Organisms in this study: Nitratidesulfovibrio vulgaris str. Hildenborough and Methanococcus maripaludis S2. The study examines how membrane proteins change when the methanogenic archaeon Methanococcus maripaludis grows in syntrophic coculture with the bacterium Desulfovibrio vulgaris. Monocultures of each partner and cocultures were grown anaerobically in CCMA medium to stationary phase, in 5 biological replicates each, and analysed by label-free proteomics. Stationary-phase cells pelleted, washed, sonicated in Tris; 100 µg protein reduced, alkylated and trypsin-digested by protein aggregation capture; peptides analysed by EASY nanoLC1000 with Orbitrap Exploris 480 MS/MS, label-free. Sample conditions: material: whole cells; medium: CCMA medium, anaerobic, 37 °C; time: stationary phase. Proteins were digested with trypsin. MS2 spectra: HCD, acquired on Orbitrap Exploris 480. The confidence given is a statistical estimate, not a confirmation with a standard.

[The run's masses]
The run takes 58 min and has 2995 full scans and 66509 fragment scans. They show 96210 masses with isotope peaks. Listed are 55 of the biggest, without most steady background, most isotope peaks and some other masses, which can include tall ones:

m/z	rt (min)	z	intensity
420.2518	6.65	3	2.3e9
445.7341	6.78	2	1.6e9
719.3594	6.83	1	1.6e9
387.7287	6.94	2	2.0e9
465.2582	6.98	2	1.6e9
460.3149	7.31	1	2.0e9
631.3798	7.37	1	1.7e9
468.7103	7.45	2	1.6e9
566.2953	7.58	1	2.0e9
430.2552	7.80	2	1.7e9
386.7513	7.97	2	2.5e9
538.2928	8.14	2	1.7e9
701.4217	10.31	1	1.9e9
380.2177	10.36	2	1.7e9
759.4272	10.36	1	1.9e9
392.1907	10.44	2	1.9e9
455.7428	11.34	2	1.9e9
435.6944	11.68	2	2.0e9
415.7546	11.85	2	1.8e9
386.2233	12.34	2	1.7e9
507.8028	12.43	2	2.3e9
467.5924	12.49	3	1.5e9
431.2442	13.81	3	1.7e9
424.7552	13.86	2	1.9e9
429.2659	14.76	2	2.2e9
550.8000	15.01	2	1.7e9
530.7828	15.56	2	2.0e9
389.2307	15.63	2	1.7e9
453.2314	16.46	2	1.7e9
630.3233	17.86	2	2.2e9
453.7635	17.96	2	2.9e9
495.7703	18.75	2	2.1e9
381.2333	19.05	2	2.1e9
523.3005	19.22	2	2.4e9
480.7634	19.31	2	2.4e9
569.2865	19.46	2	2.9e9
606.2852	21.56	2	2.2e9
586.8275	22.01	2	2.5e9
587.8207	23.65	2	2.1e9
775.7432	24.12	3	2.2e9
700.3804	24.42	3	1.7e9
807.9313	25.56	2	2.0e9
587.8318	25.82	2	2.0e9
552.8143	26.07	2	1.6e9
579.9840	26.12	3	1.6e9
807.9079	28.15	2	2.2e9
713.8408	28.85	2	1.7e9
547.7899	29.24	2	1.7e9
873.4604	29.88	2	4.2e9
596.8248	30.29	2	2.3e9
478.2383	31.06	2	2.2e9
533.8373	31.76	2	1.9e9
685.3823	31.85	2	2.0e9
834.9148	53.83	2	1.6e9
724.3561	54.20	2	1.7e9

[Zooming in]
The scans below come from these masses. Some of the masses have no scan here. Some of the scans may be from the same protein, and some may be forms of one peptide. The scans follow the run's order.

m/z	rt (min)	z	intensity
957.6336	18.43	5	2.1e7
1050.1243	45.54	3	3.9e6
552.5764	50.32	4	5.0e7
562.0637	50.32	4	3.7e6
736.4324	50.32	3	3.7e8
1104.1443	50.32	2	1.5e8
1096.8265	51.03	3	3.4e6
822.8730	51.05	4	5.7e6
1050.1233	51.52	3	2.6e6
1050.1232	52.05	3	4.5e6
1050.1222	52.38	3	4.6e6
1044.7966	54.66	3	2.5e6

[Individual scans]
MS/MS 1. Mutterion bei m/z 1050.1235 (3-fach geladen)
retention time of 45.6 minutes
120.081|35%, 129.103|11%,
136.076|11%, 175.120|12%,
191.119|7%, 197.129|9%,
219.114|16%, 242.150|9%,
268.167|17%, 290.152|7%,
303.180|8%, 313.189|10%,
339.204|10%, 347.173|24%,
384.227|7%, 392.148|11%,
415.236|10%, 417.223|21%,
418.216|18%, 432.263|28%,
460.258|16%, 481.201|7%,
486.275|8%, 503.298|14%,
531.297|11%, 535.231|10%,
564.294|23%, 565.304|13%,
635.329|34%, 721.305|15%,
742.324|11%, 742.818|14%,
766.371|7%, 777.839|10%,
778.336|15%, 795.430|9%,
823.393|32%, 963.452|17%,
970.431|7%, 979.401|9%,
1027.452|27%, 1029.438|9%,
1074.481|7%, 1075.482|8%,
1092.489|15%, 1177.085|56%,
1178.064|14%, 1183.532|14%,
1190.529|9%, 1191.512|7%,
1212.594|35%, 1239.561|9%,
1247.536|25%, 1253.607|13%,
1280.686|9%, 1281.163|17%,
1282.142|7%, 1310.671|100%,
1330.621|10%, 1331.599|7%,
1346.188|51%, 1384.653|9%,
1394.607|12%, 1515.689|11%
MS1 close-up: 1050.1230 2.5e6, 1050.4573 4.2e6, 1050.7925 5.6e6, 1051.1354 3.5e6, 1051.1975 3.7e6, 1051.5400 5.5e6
Peak identities:
175.120  y(1)
303.180  y(2)
417.223  y(3)
564.294  y(4)
635.329  y(5)
766.371  y(6)
823.393  y(7)
970.431  y(8)
1027.452  y(9)
1247.536  y(11)
1394.607  y(12)
535.231  b(6)
721.305  b(7)
778.336  b(8)
979.401  b(10)
1092.489  b(11)
1239.561  b(12)
742.324  b(14)(2+)
777.839  b(15)(2+)
963.452  y(9)-CH4SO
1183.532  y(11)-CH4SO
481.201  b(10)-H2O(2+)
1074.481  b(11)-H2O
392.148  internal-FED
120.081  imm F
136.076  imm Y
1075.482  b(11)-H2O iso1
Peptide call: DGHGPAWGNSLFEDAAEFGYGM(+15.99)GMAFNQR (secure, 99%)
Source protein: Pyruvate:ferredoxin oxidoreductase (poR, Q726T1, Nitratidesulfovibrio vulgaris)
Apparently also in the isolation window: FAAGIAPVAPVIGDDLKMMGATNDMVLYGGR, 3+, precursor 1050.87. Ions: b(2) 219.114, b(3) 290.152, b(4) 347.173, b(5) 460.258, b(6) 531.297, y(12) 1253.607, y(14) 1515.689

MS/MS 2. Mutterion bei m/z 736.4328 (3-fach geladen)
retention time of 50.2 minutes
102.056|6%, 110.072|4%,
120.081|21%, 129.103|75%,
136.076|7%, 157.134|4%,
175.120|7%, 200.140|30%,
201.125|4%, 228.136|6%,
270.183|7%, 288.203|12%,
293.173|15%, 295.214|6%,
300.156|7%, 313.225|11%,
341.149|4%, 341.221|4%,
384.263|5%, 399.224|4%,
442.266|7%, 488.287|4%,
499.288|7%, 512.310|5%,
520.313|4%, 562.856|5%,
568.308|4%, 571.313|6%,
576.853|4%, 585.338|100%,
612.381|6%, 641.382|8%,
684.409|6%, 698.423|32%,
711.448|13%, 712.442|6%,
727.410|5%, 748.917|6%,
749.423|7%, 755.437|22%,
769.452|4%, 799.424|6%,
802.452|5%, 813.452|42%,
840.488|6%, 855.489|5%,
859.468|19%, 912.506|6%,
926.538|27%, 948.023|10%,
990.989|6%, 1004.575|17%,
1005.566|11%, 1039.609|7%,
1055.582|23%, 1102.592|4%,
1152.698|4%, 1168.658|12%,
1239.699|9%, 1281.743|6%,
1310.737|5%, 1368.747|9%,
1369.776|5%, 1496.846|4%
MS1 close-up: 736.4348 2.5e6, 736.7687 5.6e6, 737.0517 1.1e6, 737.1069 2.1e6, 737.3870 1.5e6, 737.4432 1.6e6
Peak identities:
175.120  y(1)
288.203  y(2)
488.287  y(4)
585.338  y(5)
293.173  y(5)(2+)
698.423  y(6)
813.452  y(7)
926.538  y(8)
1055.582  y(9)
1168.658  y(10)
1239.699  y(11)
1368.747  y(12)
1496.846  y(13)
748.917  y(13)(2+)
912.506  y(16)(2+)
948.023  y(17)(2+)
1004.575  y(18)(2+)
200.140  b(2)
313.225  b(3)
384.263  b(4)
499.288  b(5)
612.381  b(6)
711.448  b(7)
1039.609  b(10)
520.313  b(10)(2+)
1152.698  b(11)
576.853  b(11)(2+)
1281.743  b(12)
641.382  b(12)(2+)
755.437  b(14)(2+)
568.308  y(5)-NH3
295.214  b(3)-H2O
300.156  internal-LAD
399.224  internal-ADLV
442.266  internal-KEAL
102.056  imm E
749.423  y(13)(2+) iso1
Peptide call: AKLADLVKEALELDIPAELR (secure, 99%)
Source protein: Pyruvate:ferredoxin oxidoreductase (poR, Q726T1, Nitratidesulfovibrio vulgaris)

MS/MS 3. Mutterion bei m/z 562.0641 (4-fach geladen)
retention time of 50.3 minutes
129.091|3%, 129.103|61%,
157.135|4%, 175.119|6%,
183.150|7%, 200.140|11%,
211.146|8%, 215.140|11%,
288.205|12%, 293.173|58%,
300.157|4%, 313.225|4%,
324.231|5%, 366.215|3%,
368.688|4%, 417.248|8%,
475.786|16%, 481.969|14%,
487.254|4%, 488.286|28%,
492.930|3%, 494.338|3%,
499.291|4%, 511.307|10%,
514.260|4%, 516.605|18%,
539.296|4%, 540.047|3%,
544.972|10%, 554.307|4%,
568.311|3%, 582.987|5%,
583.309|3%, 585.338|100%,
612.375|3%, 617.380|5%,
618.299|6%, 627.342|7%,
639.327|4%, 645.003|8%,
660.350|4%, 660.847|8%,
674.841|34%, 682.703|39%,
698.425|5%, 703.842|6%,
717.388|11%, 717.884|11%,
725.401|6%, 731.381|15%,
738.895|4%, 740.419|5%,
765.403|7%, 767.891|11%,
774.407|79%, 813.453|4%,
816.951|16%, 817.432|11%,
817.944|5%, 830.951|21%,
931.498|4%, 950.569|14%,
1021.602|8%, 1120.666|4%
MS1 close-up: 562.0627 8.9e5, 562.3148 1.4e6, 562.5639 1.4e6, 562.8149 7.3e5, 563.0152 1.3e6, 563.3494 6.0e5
Compared with scan 2, the neutral mass is about 37.95 Da heavier. The peaks in common include that scan's b(6), y(1), y(2), y(4), y(5), y(5)(2+), y(6) and y(7). Shifted by that mass, divided by the ion's charge: that scan's b(12)(2+) to 660.350, b(14)(2+) to 774.407, y(13)(2+) to 767.891, y(16)(2+) to 931.498.
Peak identities:
175.119  y(1)
288.205  y(2)
417.248  y(3)
488.286  y(4)
585.338  y(5)
293.173  y(5)(2+)
698.425  y(6)
813.453  y(7)
639.327  y(11)(2+)
703.842  y(12)(2+)
767.891  y(13)(2+)
817.432  y(14)(2+)
582.987  y(15)(3+)
931.498  y(16)(2+)
645.003  y(17)(3+)
682.703  y(18)(3+)
725.401  y(19)(3+)
200.140  b(2)
313.225  b(3)
499.291  b(5)
612.375  b(6)
660.350  b(12)(2+)
774.407  b(14)(2+)
516.605  b(14)(3+)
830.951  b(15)(2+)
554.307  b(15)(3+)
568.311  y(5)-NH3
950.569  b(9)-H2O
475.786  b(9)-H2O(2+)
1021.602  b(10)-H2O
511.307  b(10)-H2O(2+)
765.403  b(14)-H2O(2+)
183.150  internal-IP-CO
211.146  internal-IP
300.157  internal-LAD
Peptide call: AKLADLVKEALELDIPAELR, carrying a potassium ion in place of a proton (+37.956 Da) at an undetermined site (probable, 90%)
Source protein: Pyruvate:ferredoxin oxidoreductase (poR, Q726T1, Nitratidesulfovibrio vulgaris)

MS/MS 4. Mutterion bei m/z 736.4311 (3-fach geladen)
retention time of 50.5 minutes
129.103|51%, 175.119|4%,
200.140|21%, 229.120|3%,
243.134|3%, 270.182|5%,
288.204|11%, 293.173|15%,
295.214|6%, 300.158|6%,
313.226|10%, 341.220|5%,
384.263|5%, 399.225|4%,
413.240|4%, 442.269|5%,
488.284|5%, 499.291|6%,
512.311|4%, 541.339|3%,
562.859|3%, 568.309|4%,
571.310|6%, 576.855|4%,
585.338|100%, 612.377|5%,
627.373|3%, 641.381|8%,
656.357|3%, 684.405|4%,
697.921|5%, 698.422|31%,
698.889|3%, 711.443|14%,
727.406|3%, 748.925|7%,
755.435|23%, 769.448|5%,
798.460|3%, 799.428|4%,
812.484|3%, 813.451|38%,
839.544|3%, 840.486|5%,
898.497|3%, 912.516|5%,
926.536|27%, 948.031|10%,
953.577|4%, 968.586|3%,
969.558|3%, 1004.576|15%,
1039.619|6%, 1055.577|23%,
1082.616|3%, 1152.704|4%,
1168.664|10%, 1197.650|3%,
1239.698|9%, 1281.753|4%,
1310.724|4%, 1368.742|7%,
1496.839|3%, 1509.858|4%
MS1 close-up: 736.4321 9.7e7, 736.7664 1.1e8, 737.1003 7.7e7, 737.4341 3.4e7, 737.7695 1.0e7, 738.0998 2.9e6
The same precursor as scan 2 and at about the same time. Recurring here: scan 2's y(10), y(11), y(12), y(13), y(13)(2+), y(16)(2+), y(17)(2+) and y(18)(2+).
Peak identities:
175.119  y(1)
288.204  y(2)
488.284  y(4)
585.338  y(5)
293.173  y(5)(2+)
698.422  y(6)
813.451  y(7)
926.536  y(8)
1055.577  y(9)
1168.664  y(10)
1239.698  y(11)
1368.742  y(12)
1496.839  y(13)
748.925  y(13)(2+)
798.460  y(14)(2+)
912.516  y(16)(2+)
948.031  y(17)(2+)
1004.576  y(18)(2+)
200.140  b(2)
313.226  b(3)
384.263  b(4)
499.291  b(5)
612.377  b(6)
711.443  b(7)
839.544  b(8)
968.586  b(9)
1039.619  b(10)
1152.704  b(11)
576.855  b(11)(2+)
1281.753  b(12)
641.381  b(12)(2+)
697.921  b(13)(2+)
1509.858  b(14)
755.435  b(14)(2+)
568.309  y(5)-NH3
295.214  b(3)-H2O
229.120  internal-DL
243.134  internal-LE
300.158  internal-LAD
399.225  internal-ADLV
413.240  internal-LADL
442.269  internal-KEAL
Peptide call: AKLADLVKEALELDIPAELR (secure, 99%)
Source protein: Pyruvate:ferredoxin oxidoreductase (poR, Q726T1, Nitratidesulfovibrio vulgaris)

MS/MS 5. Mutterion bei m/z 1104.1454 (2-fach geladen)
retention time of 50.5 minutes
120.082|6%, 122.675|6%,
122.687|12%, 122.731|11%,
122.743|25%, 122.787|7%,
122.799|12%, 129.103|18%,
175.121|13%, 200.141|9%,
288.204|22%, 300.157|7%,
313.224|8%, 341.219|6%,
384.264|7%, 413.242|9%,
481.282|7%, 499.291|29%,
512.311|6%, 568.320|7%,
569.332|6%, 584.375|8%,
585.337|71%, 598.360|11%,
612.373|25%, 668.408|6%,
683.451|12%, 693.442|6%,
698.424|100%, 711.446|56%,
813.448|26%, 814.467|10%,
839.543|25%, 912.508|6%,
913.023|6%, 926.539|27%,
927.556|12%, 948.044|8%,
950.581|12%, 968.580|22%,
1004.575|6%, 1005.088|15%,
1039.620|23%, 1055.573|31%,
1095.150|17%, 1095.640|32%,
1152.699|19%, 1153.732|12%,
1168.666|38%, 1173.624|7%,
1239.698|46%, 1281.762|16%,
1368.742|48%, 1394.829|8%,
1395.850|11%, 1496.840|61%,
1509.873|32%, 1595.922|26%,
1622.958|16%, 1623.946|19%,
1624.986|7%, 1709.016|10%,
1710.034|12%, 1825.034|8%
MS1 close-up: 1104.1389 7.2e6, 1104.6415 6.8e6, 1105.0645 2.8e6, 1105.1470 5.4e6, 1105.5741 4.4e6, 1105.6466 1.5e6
The same neutral mass as scan 2, at another charge and at about the same time. Recurring here: scan 2's y(9), y(10), y(11), y(12), y(13), y(16)(2+), y(17)(2+) and y(18)(2+).
Peak identities:
175.121  y(1)
288.204  y(2)
585.337  y(5)
698.424  y(6)
813.448  y(7)
926.539  y(8)
1055.573  y(9)
1168.666  y(10)
1239.698  y(11)
1368.742  y(12)
1496.840  y(13)
1595.922  y(14)
1709.016  y(15)
912.508  y(16)(2+)
948.044  y(17)(2+)
1004.575  y(18)(2+)
200.141  b(2)
313.224  b(3)
384.264  b(4)
499.291  b(5)
612.373  b(6)
711.446  b(7)
839.543  b(8)
968.580  b(9)
1039.620  b(10)
1152.699  b(11)
1281.762  b(12)
1394.829  b(13)
1509.873  b(14)
1622.958  b(15)
568.320  y(5)-NH3
481.282  b(5)-H2O
693.442  b(7)-H2O
950.581  b(9)-H2O
683.451  a(7)
1095.150  precursor-H2O(2+)
1095.640  precursor-NH3(2+)
300.157  internal-LAD
413.242  internal-LADL
Peptide call: AKLADLVKEALELDIPAELR (secure, 99%)
Source protein: Pyruvate:ferredoxin oxidoreductase (poR, Q726T1, Nitratidesulfovibrio vulgaris)

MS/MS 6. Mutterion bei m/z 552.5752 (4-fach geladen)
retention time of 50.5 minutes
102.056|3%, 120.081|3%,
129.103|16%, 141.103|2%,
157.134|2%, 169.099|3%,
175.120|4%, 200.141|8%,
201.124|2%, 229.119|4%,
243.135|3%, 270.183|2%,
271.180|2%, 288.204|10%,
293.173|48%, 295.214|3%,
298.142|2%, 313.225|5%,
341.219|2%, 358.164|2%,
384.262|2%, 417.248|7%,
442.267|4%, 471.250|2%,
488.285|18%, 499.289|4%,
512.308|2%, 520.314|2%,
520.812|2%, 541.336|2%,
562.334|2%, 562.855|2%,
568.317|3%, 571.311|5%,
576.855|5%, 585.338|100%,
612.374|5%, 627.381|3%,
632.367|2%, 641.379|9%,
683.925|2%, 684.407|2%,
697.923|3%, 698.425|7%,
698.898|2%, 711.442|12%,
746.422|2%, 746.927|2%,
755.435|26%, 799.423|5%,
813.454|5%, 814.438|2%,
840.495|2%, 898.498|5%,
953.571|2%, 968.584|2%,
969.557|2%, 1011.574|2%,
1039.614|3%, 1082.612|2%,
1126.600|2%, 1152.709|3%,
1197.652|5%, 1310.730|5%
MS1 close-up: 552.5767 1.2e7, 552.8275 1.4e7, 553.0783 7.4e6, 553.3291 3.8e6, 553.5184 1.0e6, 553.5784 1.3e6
The same neutral mass as scan 4, at another charge and at about the same time. The peaks in common include that scan's b(14)(2+), y(1), y(2), y(4), y(5), y(5)(2+), y(6) and y(7).
Peak identities:
175.120  y(1)
288.204  y(2)
417.248  y(3)
488.285  y(4)
585.338  y(5)
293.173  y(5)(2+)
698.425  y(6)
813.454  y(7)
200.141  b(2)
313.225  b(3)
384.262  b(4)
499.289  b(5)
612.374  b(6)
711.442  b(7)
968.584  b(9)
1039.614  b(10)
520.314  b(10)(2+)
1152.709  b(11)
576.855  b(11)(2+)
641.379  b(12)(2+)
697.923  b(13)(2+)
755.435  b(14)(2+)
271.180  y(2)-NH3
568.317  y(5)-NH3
295.214  b(3)-H2O
746.422  b(14)-H2O(2+)
746.927  b(14)-NH3(2+)
141.103  internal-PA-CO
169.099  internal-PA
201.124  internal-DL-CO
229.119  internal-DL
243.135  internal-LE
298.142  internal-PAE
358.164  internal-ELD
442.267  internal-KEAL
471.250  internal-LELD
102.056  imm E
520.812  b(10)(2+) iso1
Peptide call: AKLADLVKEALELDIPAELR (secure, 99%)
Source protein: Pyruvate:ferredoxin oxidoreductase (poR, Q726T1, Nitratidesulfovibrio vulgaris)

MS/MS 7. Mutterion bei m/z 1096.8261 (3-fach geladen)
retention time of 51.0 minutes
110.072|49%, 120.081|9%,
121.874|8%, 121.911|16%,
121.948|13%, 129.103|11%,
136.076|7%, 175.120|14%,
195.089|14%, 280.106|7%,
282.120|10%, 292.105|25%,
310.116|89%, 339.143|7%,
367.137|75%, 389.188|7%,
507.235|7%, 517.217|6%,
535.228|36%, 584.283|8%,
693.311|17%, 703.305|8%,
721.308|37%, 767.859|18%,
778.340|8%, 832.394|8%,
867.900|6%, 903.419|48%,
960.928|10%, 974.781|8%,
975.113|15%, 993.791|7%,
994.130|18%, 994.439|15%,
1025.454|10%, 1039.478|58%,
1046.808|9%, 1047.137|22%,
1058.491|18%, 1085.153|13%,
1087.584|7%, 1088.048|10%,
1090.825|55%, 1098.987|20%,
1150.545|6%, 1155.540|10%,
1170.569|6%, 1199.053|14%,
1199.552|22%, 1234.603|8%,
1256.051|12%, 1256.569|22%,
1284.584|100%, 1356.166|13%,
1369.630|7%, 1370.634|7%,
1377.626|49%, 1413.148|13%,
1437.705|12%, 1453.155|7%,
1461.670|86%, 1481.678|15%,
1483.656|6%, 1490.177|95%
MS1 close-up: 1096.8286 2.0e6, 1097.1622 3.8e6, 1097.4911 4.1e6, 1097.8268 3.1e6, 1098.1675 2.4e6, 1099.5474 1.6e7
Against scan 1, this peptide measures about 140.11 Da heavier. Recurring here: that scan's b(6), b(7), b(8) and y(1).
Peak identities:
175.120  y(1)
584.283  y(10)(2+)
767.859  y(13)(2+)
832.394  y(14)(2+)
867.900  y(15)(2+)
903.419  y(16)(2+)
960.928  y(17)(2+)
1025.454  y(18)(2+)
1098.987  y(19)(2+)
1155.540  y(20)(2+)
1199.053  y(21)(2+)
1284.584  y(23)(2+)
1377.626  y(24)(2+)
1413.148  y(25)(2+)
1461.670  y(26)(2+)
1490.177  y(27)(2+)
993.791  y(27)(3+)
1039.478  y(28)(3+)
310.116  b(3)
367.137  b(4)
535.228  b(6)
721.308  b(7)
778.340  b(8)
1150.545  y(10)-NH3
1370.634  y(12)-NH3
1453.155  y(26)-NH3(2+)
1481.678  y(27)-NH3(2+)
292.105  b(3)-H2O
517.217  b(6)-H2O
703.305  b(7)-H2O
282.120  a(3)
339.143  a(4)
507.235  a(6)
693.311  a(7)
1090.825  precursor-H2O(3+)
195.089  internal-GH
110.072  imm H
120.081  imm F
136.076  imm Y
994.130  y(27)(3+) iso1
1199.552  y(21)(2+) iso1
Peptide call: DGHGPAWGNSLFEDAAEFGYGMGMAFNQRR (secure, 99%)
Source protein: Pyruvate:ferredoxin oxidoreductase (poR, Q726T1, Nitratidesulfovibrio vulgaris)

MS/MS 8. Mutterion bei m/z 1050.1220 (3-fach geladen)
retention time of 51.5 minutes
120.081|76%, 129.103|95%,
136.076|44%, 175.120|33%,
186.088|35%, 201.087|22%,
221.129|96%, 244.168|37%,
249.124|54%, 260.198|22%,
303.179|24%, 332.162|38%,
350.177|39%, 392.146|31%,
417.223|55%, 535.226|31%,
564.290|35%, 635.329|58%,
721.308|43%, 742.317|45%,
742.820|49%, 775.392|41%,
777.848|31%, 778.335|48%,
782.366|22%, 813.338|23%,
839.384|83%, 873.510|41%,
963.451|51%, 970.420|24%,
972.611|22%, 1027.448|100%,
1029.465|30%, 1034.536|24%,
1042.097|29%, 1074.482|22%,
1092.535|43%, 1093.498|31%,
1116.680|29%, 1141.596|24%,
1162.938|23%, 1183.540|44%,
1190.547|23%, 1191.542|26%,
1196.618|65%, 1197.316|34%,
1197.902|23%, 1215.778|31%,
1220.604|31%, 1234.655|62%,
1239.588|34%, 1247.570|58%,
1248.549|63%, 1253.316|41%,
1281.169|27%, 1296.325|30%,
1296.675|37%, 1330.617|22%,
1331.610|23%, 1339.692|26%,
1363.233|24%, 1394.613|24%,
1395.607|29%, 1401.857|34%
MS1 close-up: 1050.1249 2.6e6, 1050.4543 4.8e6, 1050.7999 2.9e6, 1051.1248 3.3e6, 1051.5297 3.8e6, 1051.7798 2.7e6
Same precursor as scan 1, but 6 min later. A modification may sit on another residue here, which would move the fragments between the two sites. Recurring here: scan 1's y(1), y(2), y(3), y(4), y(5), y(8), y(9) and y(12).
Peak identities:
175.120  y(1)
303.179  y(2)
417.223  y(3)
564.290  y(4)
635.329  y(5)
782.366  y(6)
839.384  y(7)
970.420  y(8)
1027.448  y(9)
1394.613  y(12)
535.226  b(6)
721.308  b(7)
778.335  b(8)
742.317  b(14)(2+)
777.848  b(15)(2+)
775.392  y(7)-CH4SO
963.451  y(9)-CH4SO
1183.540  y(11)-CH4SO
1074.482  b(11)-H2O
392.146  internal-FED
120.081  imm F
136.076  imm Y
742.820  b(14)(2+) iso1
1395.607  y(12) iso1
Peptide call: DGHGPAWGNSLFEDAAEFGYGMGM(+15.99)AFNQR (secure, 99%)
Source protein: Pyruvate:ferredoxin oxidoreductase (poR, Q726T1, Nitratidesulfovibrio vulgaris)

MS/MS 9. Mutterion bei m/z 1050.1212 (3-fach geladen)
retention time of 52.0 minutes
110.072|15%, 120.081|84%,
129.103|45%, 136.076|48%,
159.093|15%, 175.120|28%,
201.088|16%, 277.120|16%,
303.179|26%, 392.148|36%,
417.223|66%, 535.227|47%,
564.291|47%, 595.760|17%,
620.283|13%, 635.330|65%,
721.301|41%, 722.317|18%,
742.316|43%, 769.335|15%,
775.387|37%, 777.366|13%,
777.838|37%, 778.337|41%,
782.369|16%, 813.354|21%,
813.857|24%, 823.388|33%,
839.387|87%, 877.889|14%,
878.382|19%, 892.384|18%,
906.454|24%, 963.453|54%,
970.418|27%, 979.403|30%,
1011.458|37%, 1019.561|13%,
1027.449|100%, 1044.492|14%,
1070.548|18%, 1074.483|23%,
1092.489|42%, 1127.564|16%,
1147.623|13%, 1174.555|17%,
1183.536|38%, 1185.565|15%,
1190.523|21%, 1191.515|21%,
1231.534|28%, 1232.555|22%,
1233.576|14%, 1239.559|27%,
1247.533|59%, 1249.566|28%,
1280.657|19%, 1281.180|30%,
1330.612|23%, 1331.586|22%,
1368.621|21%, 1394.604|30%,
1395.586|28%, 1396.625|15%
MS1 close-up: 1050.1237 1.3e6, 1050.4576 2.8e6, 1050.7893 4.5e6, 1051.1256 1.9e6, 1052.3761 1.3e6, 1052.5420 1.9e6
Same precursor as scan 8 and at about the same time. Recurring here: that scan's y(3), y(4), y(5), y(6), y(7), y(8), y(9) and y(12).
Peak identities:
175.120  y(1)
303.179  y(2)
417.223  y(3)
564.291  y(4)
635.330  y(5)
782.369  y(6)
839.387  y(7)
970.418  y(8)
1027.449  y(9)
1190.523  y(10)
595.760  y(10)(2+)
1247.533  y(11)
1394.604  y(12)
535.227  b(6)
721.301  b(7)
778.337  b(8)
892.384  b(9)
979.403  b(10)
1092.489  b(11)
1239.559  b(12)
620.283  b(12)(2+)
742.316  b(14)(2+)
777.838  b(15)(2+)
813.354  b(16)(2+)
775.387  y(7)-CH4SO
963.453  y(9)-CH4SO
1183.536  y(11)-CH4SO
1330.612  y(12)-CH4SO
1074.483  b(11)-H2O
201.088  internal-AE
277.120  internal-FE
392.148  internal-FED
110.072  imm H
120.081  imm F
136.076  imm Y
159.093  imm W
813.857  b(16)(2+) iso1
Peptide call: DGHGPAWGNSLFEDAAEFGYGMGM(+15.99)AFNQR (probable, 95%) / DGHGPAWGNSLFEDAAEFGYGM(+15.99)GMAFNQR (outside chance, 5%)
Positional isomers that this scan does not fully resolve.
Source protein: Pyruvate:ferredoxin oxidoreductase (poR, Q726T1, Nitratidesulfovibrio vulgaris)

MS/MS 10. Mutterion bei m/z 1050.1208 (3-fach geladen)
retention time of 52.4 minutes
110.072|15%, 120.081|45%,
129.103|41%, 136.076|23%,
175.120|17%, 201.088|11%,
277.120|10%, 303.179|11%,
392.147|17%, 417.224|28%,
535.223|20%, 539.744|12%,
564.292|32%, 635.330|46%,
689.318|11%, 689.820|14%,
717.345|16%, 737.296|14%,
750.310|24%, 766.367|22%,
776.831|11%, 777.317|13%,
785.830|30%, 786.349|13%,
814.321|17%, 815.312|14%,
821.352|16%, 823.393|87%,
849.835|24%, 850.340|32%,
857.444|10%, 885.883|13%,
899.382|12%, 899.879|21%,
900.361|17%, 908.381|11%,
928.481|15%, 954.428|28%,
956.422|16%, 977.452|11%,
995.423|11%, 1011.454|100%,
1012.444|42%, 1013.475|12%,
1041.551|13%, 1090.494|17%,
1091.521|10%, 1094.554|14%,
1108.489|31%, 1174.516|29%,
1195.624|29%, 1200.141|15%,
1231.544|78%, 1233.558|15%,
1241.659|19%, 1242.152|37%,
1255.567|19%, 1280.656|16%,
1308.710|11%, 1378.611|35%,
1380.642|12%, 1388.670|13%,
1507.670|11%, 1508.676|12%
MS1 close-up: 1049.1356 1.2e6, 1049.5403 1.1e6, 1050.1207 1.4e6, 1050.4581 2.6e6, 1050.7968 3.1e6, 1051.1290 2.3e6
Same precursor as scan 9 and at about the same time. A modification may sit on another residue here, which would move the fragments between the two sites. Recurring here: that scan's b(6), y(1), y(2), y(3), y(4) and y(5).
Peak identities:
175.120  y(1)
303.179  y(2)
417.224  y(3)
564.292  y(4)
635.330  y(5)
766.367  y(6)
823.393  y(7)
954.428  y(8)
1011.454  y(9)
1174.516  y(10)
1231.544  y(11)
1378.611  y(12)
1507.670  y(13)
535.223  b(6)
737.296  b(7)
908.381  b(9)
1108.489  b(11)
1255.567  b(12)
750.310  b(14)(2+)
785.830  b(15)(2+)
821.352  b(16)(2+)
885.883  b(17)(2+)
776.831  b(15)-H2O(2+)
777.317  b(15)-NH3(2+)
201.088  internal-AE
277.120  internal-FE
392.147  internal-FED
110.072  imm H
120.081  imm F
136.076  imm Y
1508.676  y(13) iso1
Peptide call: DGHGPAW(+15.99)GNSLFEDAAEFGYGMGMAFNQR (probable, 95%)
Source protein: Pyruvate:ferredoxin oxidoreductase (poR, Q726T1, Nitratidesulfovibrio vulgaris)

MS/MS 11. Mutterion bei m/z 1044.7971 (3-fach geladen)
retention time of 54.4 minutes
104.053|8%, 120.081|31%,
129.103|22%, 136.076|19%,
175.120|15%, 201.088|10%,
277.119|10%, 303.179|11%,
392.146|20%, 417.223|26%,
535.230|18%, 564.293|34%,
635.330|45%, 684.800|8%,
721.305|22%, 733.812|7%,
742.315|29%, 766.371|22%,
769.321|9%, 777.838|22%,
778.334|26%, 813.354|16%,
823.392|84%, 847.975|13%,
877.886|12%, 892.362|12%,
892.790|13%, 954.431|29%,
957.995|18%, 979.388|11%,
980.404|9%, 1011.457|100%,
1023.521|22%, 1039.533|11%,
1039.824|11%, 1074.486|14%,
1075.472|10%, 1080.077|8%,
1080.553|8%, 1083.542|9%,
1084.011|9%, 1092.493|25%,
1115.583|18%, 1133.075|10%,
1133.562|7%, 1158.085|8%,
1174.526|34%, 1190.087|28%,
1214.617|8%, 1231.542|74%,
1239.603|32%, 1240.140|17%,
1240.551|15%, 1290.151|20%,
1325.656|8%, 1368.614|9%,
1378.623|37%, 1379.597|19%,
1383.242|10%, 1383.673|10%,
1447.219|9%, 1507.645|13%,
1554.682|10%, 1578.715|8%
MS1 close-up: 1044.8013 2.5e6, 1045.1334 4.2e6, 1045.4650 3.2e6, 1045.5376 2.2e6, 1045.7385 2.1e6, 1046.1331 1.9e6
Against scan 10, this peptide measures about 15.97 Da lighter. Recurring here: scan 10's y(6), y(7), y(8), y(9), y(10), y(11), y(12) and y(13). Moved by the same mass, divided by the ion's charge: that scan's b(11) to 1092.493, b(14)(2+) to 742.315, b(15)(2+) to 777.838, b(16)(2+) to 813.354, b(17)(2+) to 877.886.
Peak identities:
175.120  y(1)
303.179  y(2)
417.223  y(3)
564.293  y(4)
635.330  y(5)
766.371  y(6)
823.392  y(7)
954.431  y(8)
1011.457  y(9)
1174.526  y(10)
1231.542  y(11)
1378.623  y(12)
1507.645  y(13)
1578.715  y(14)
535.230  b(6)
721.305  b(7)
778.334  b(8)
892.362  b(9)
979.388  b(10)
1092.493  b(11)
1368.614  b(13)
684.800  b(13)(2+)
742.315  b(14)(2+)
1554.682  b(15)
777.838  b(15)(2+)
813.354  b(16)(2+)
877.886  b(17)(2+)
1074.486  b(11)-H2O
1075.472  b(11)-NH3
733.812  b(14)-NH3(2+)
769.321  b(15)-NH3(2+)
201.088  internal-AE
277.119  internal-FE
392.146  internal-FED
104.053  imm M
120.081  imm F
136.076  imm Y
Peptide call: DGHGPAWGNSLFEDAAEFGYGMGMAFNQR (probable, 90%)
Source protein: Pyruvate:ferredoxin oxidoreductase (poR, Q726T1, Nitratidesulfovibrio vulgaris)

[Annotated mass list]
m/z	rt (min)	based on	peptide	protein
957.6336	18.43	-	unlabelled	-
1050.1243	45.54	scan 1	DGHGPAWGNSLFEDAAEFGYGM(+15.99)GMAFNQR	poR
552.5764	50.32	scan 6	AKLADLVKEALELDIPAELR	poR
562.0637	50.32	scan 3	AKLADLVKEALELDIPAELR + a potassium ion in place of a proton (+37.956 Da) (site open)	poR
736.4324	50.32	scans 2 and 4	AKLADLVKEALELDIPAELR	poR
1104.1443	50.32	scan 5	AKLADLVKEALELDIPAELR	poR
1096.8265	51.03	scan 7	DGHGPAWGNSLFEDAAEFGYGMGMAFNQRR	poR
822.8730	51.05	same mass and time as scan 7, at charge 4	DGHGPAWGNSLFEDAAEFGYGMGMAFNQRR	poR
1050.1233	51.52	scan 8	DGHGPAWGNSLFEDAAEFGYGMGM(+15.99)AFNQR	poR
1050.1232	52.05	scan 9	DGHGPAWGNSLFEDAAEFGYGMGM(+15.99)AFNQR (site uncertain)	poR
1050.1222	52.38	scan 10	DGHGPAW(+15.99)GNSLFEDAAEFGYGMGMAFNQR	poR
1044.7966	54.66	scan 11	DGHGPAWGNSLFEDAAEFGYGMGMAFNQR	poR

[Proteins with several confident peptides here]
- Scans 1, 2, 3, 4, 5, 6, 7, 8, 9, 10 and 11: 3 peptides of Pyruvate:ferredoxin oxidoreductase (poR, Q726T1, Nitratidesulfovibrio vulgaris). These scans cover residues 858-907 of its 1215 residues.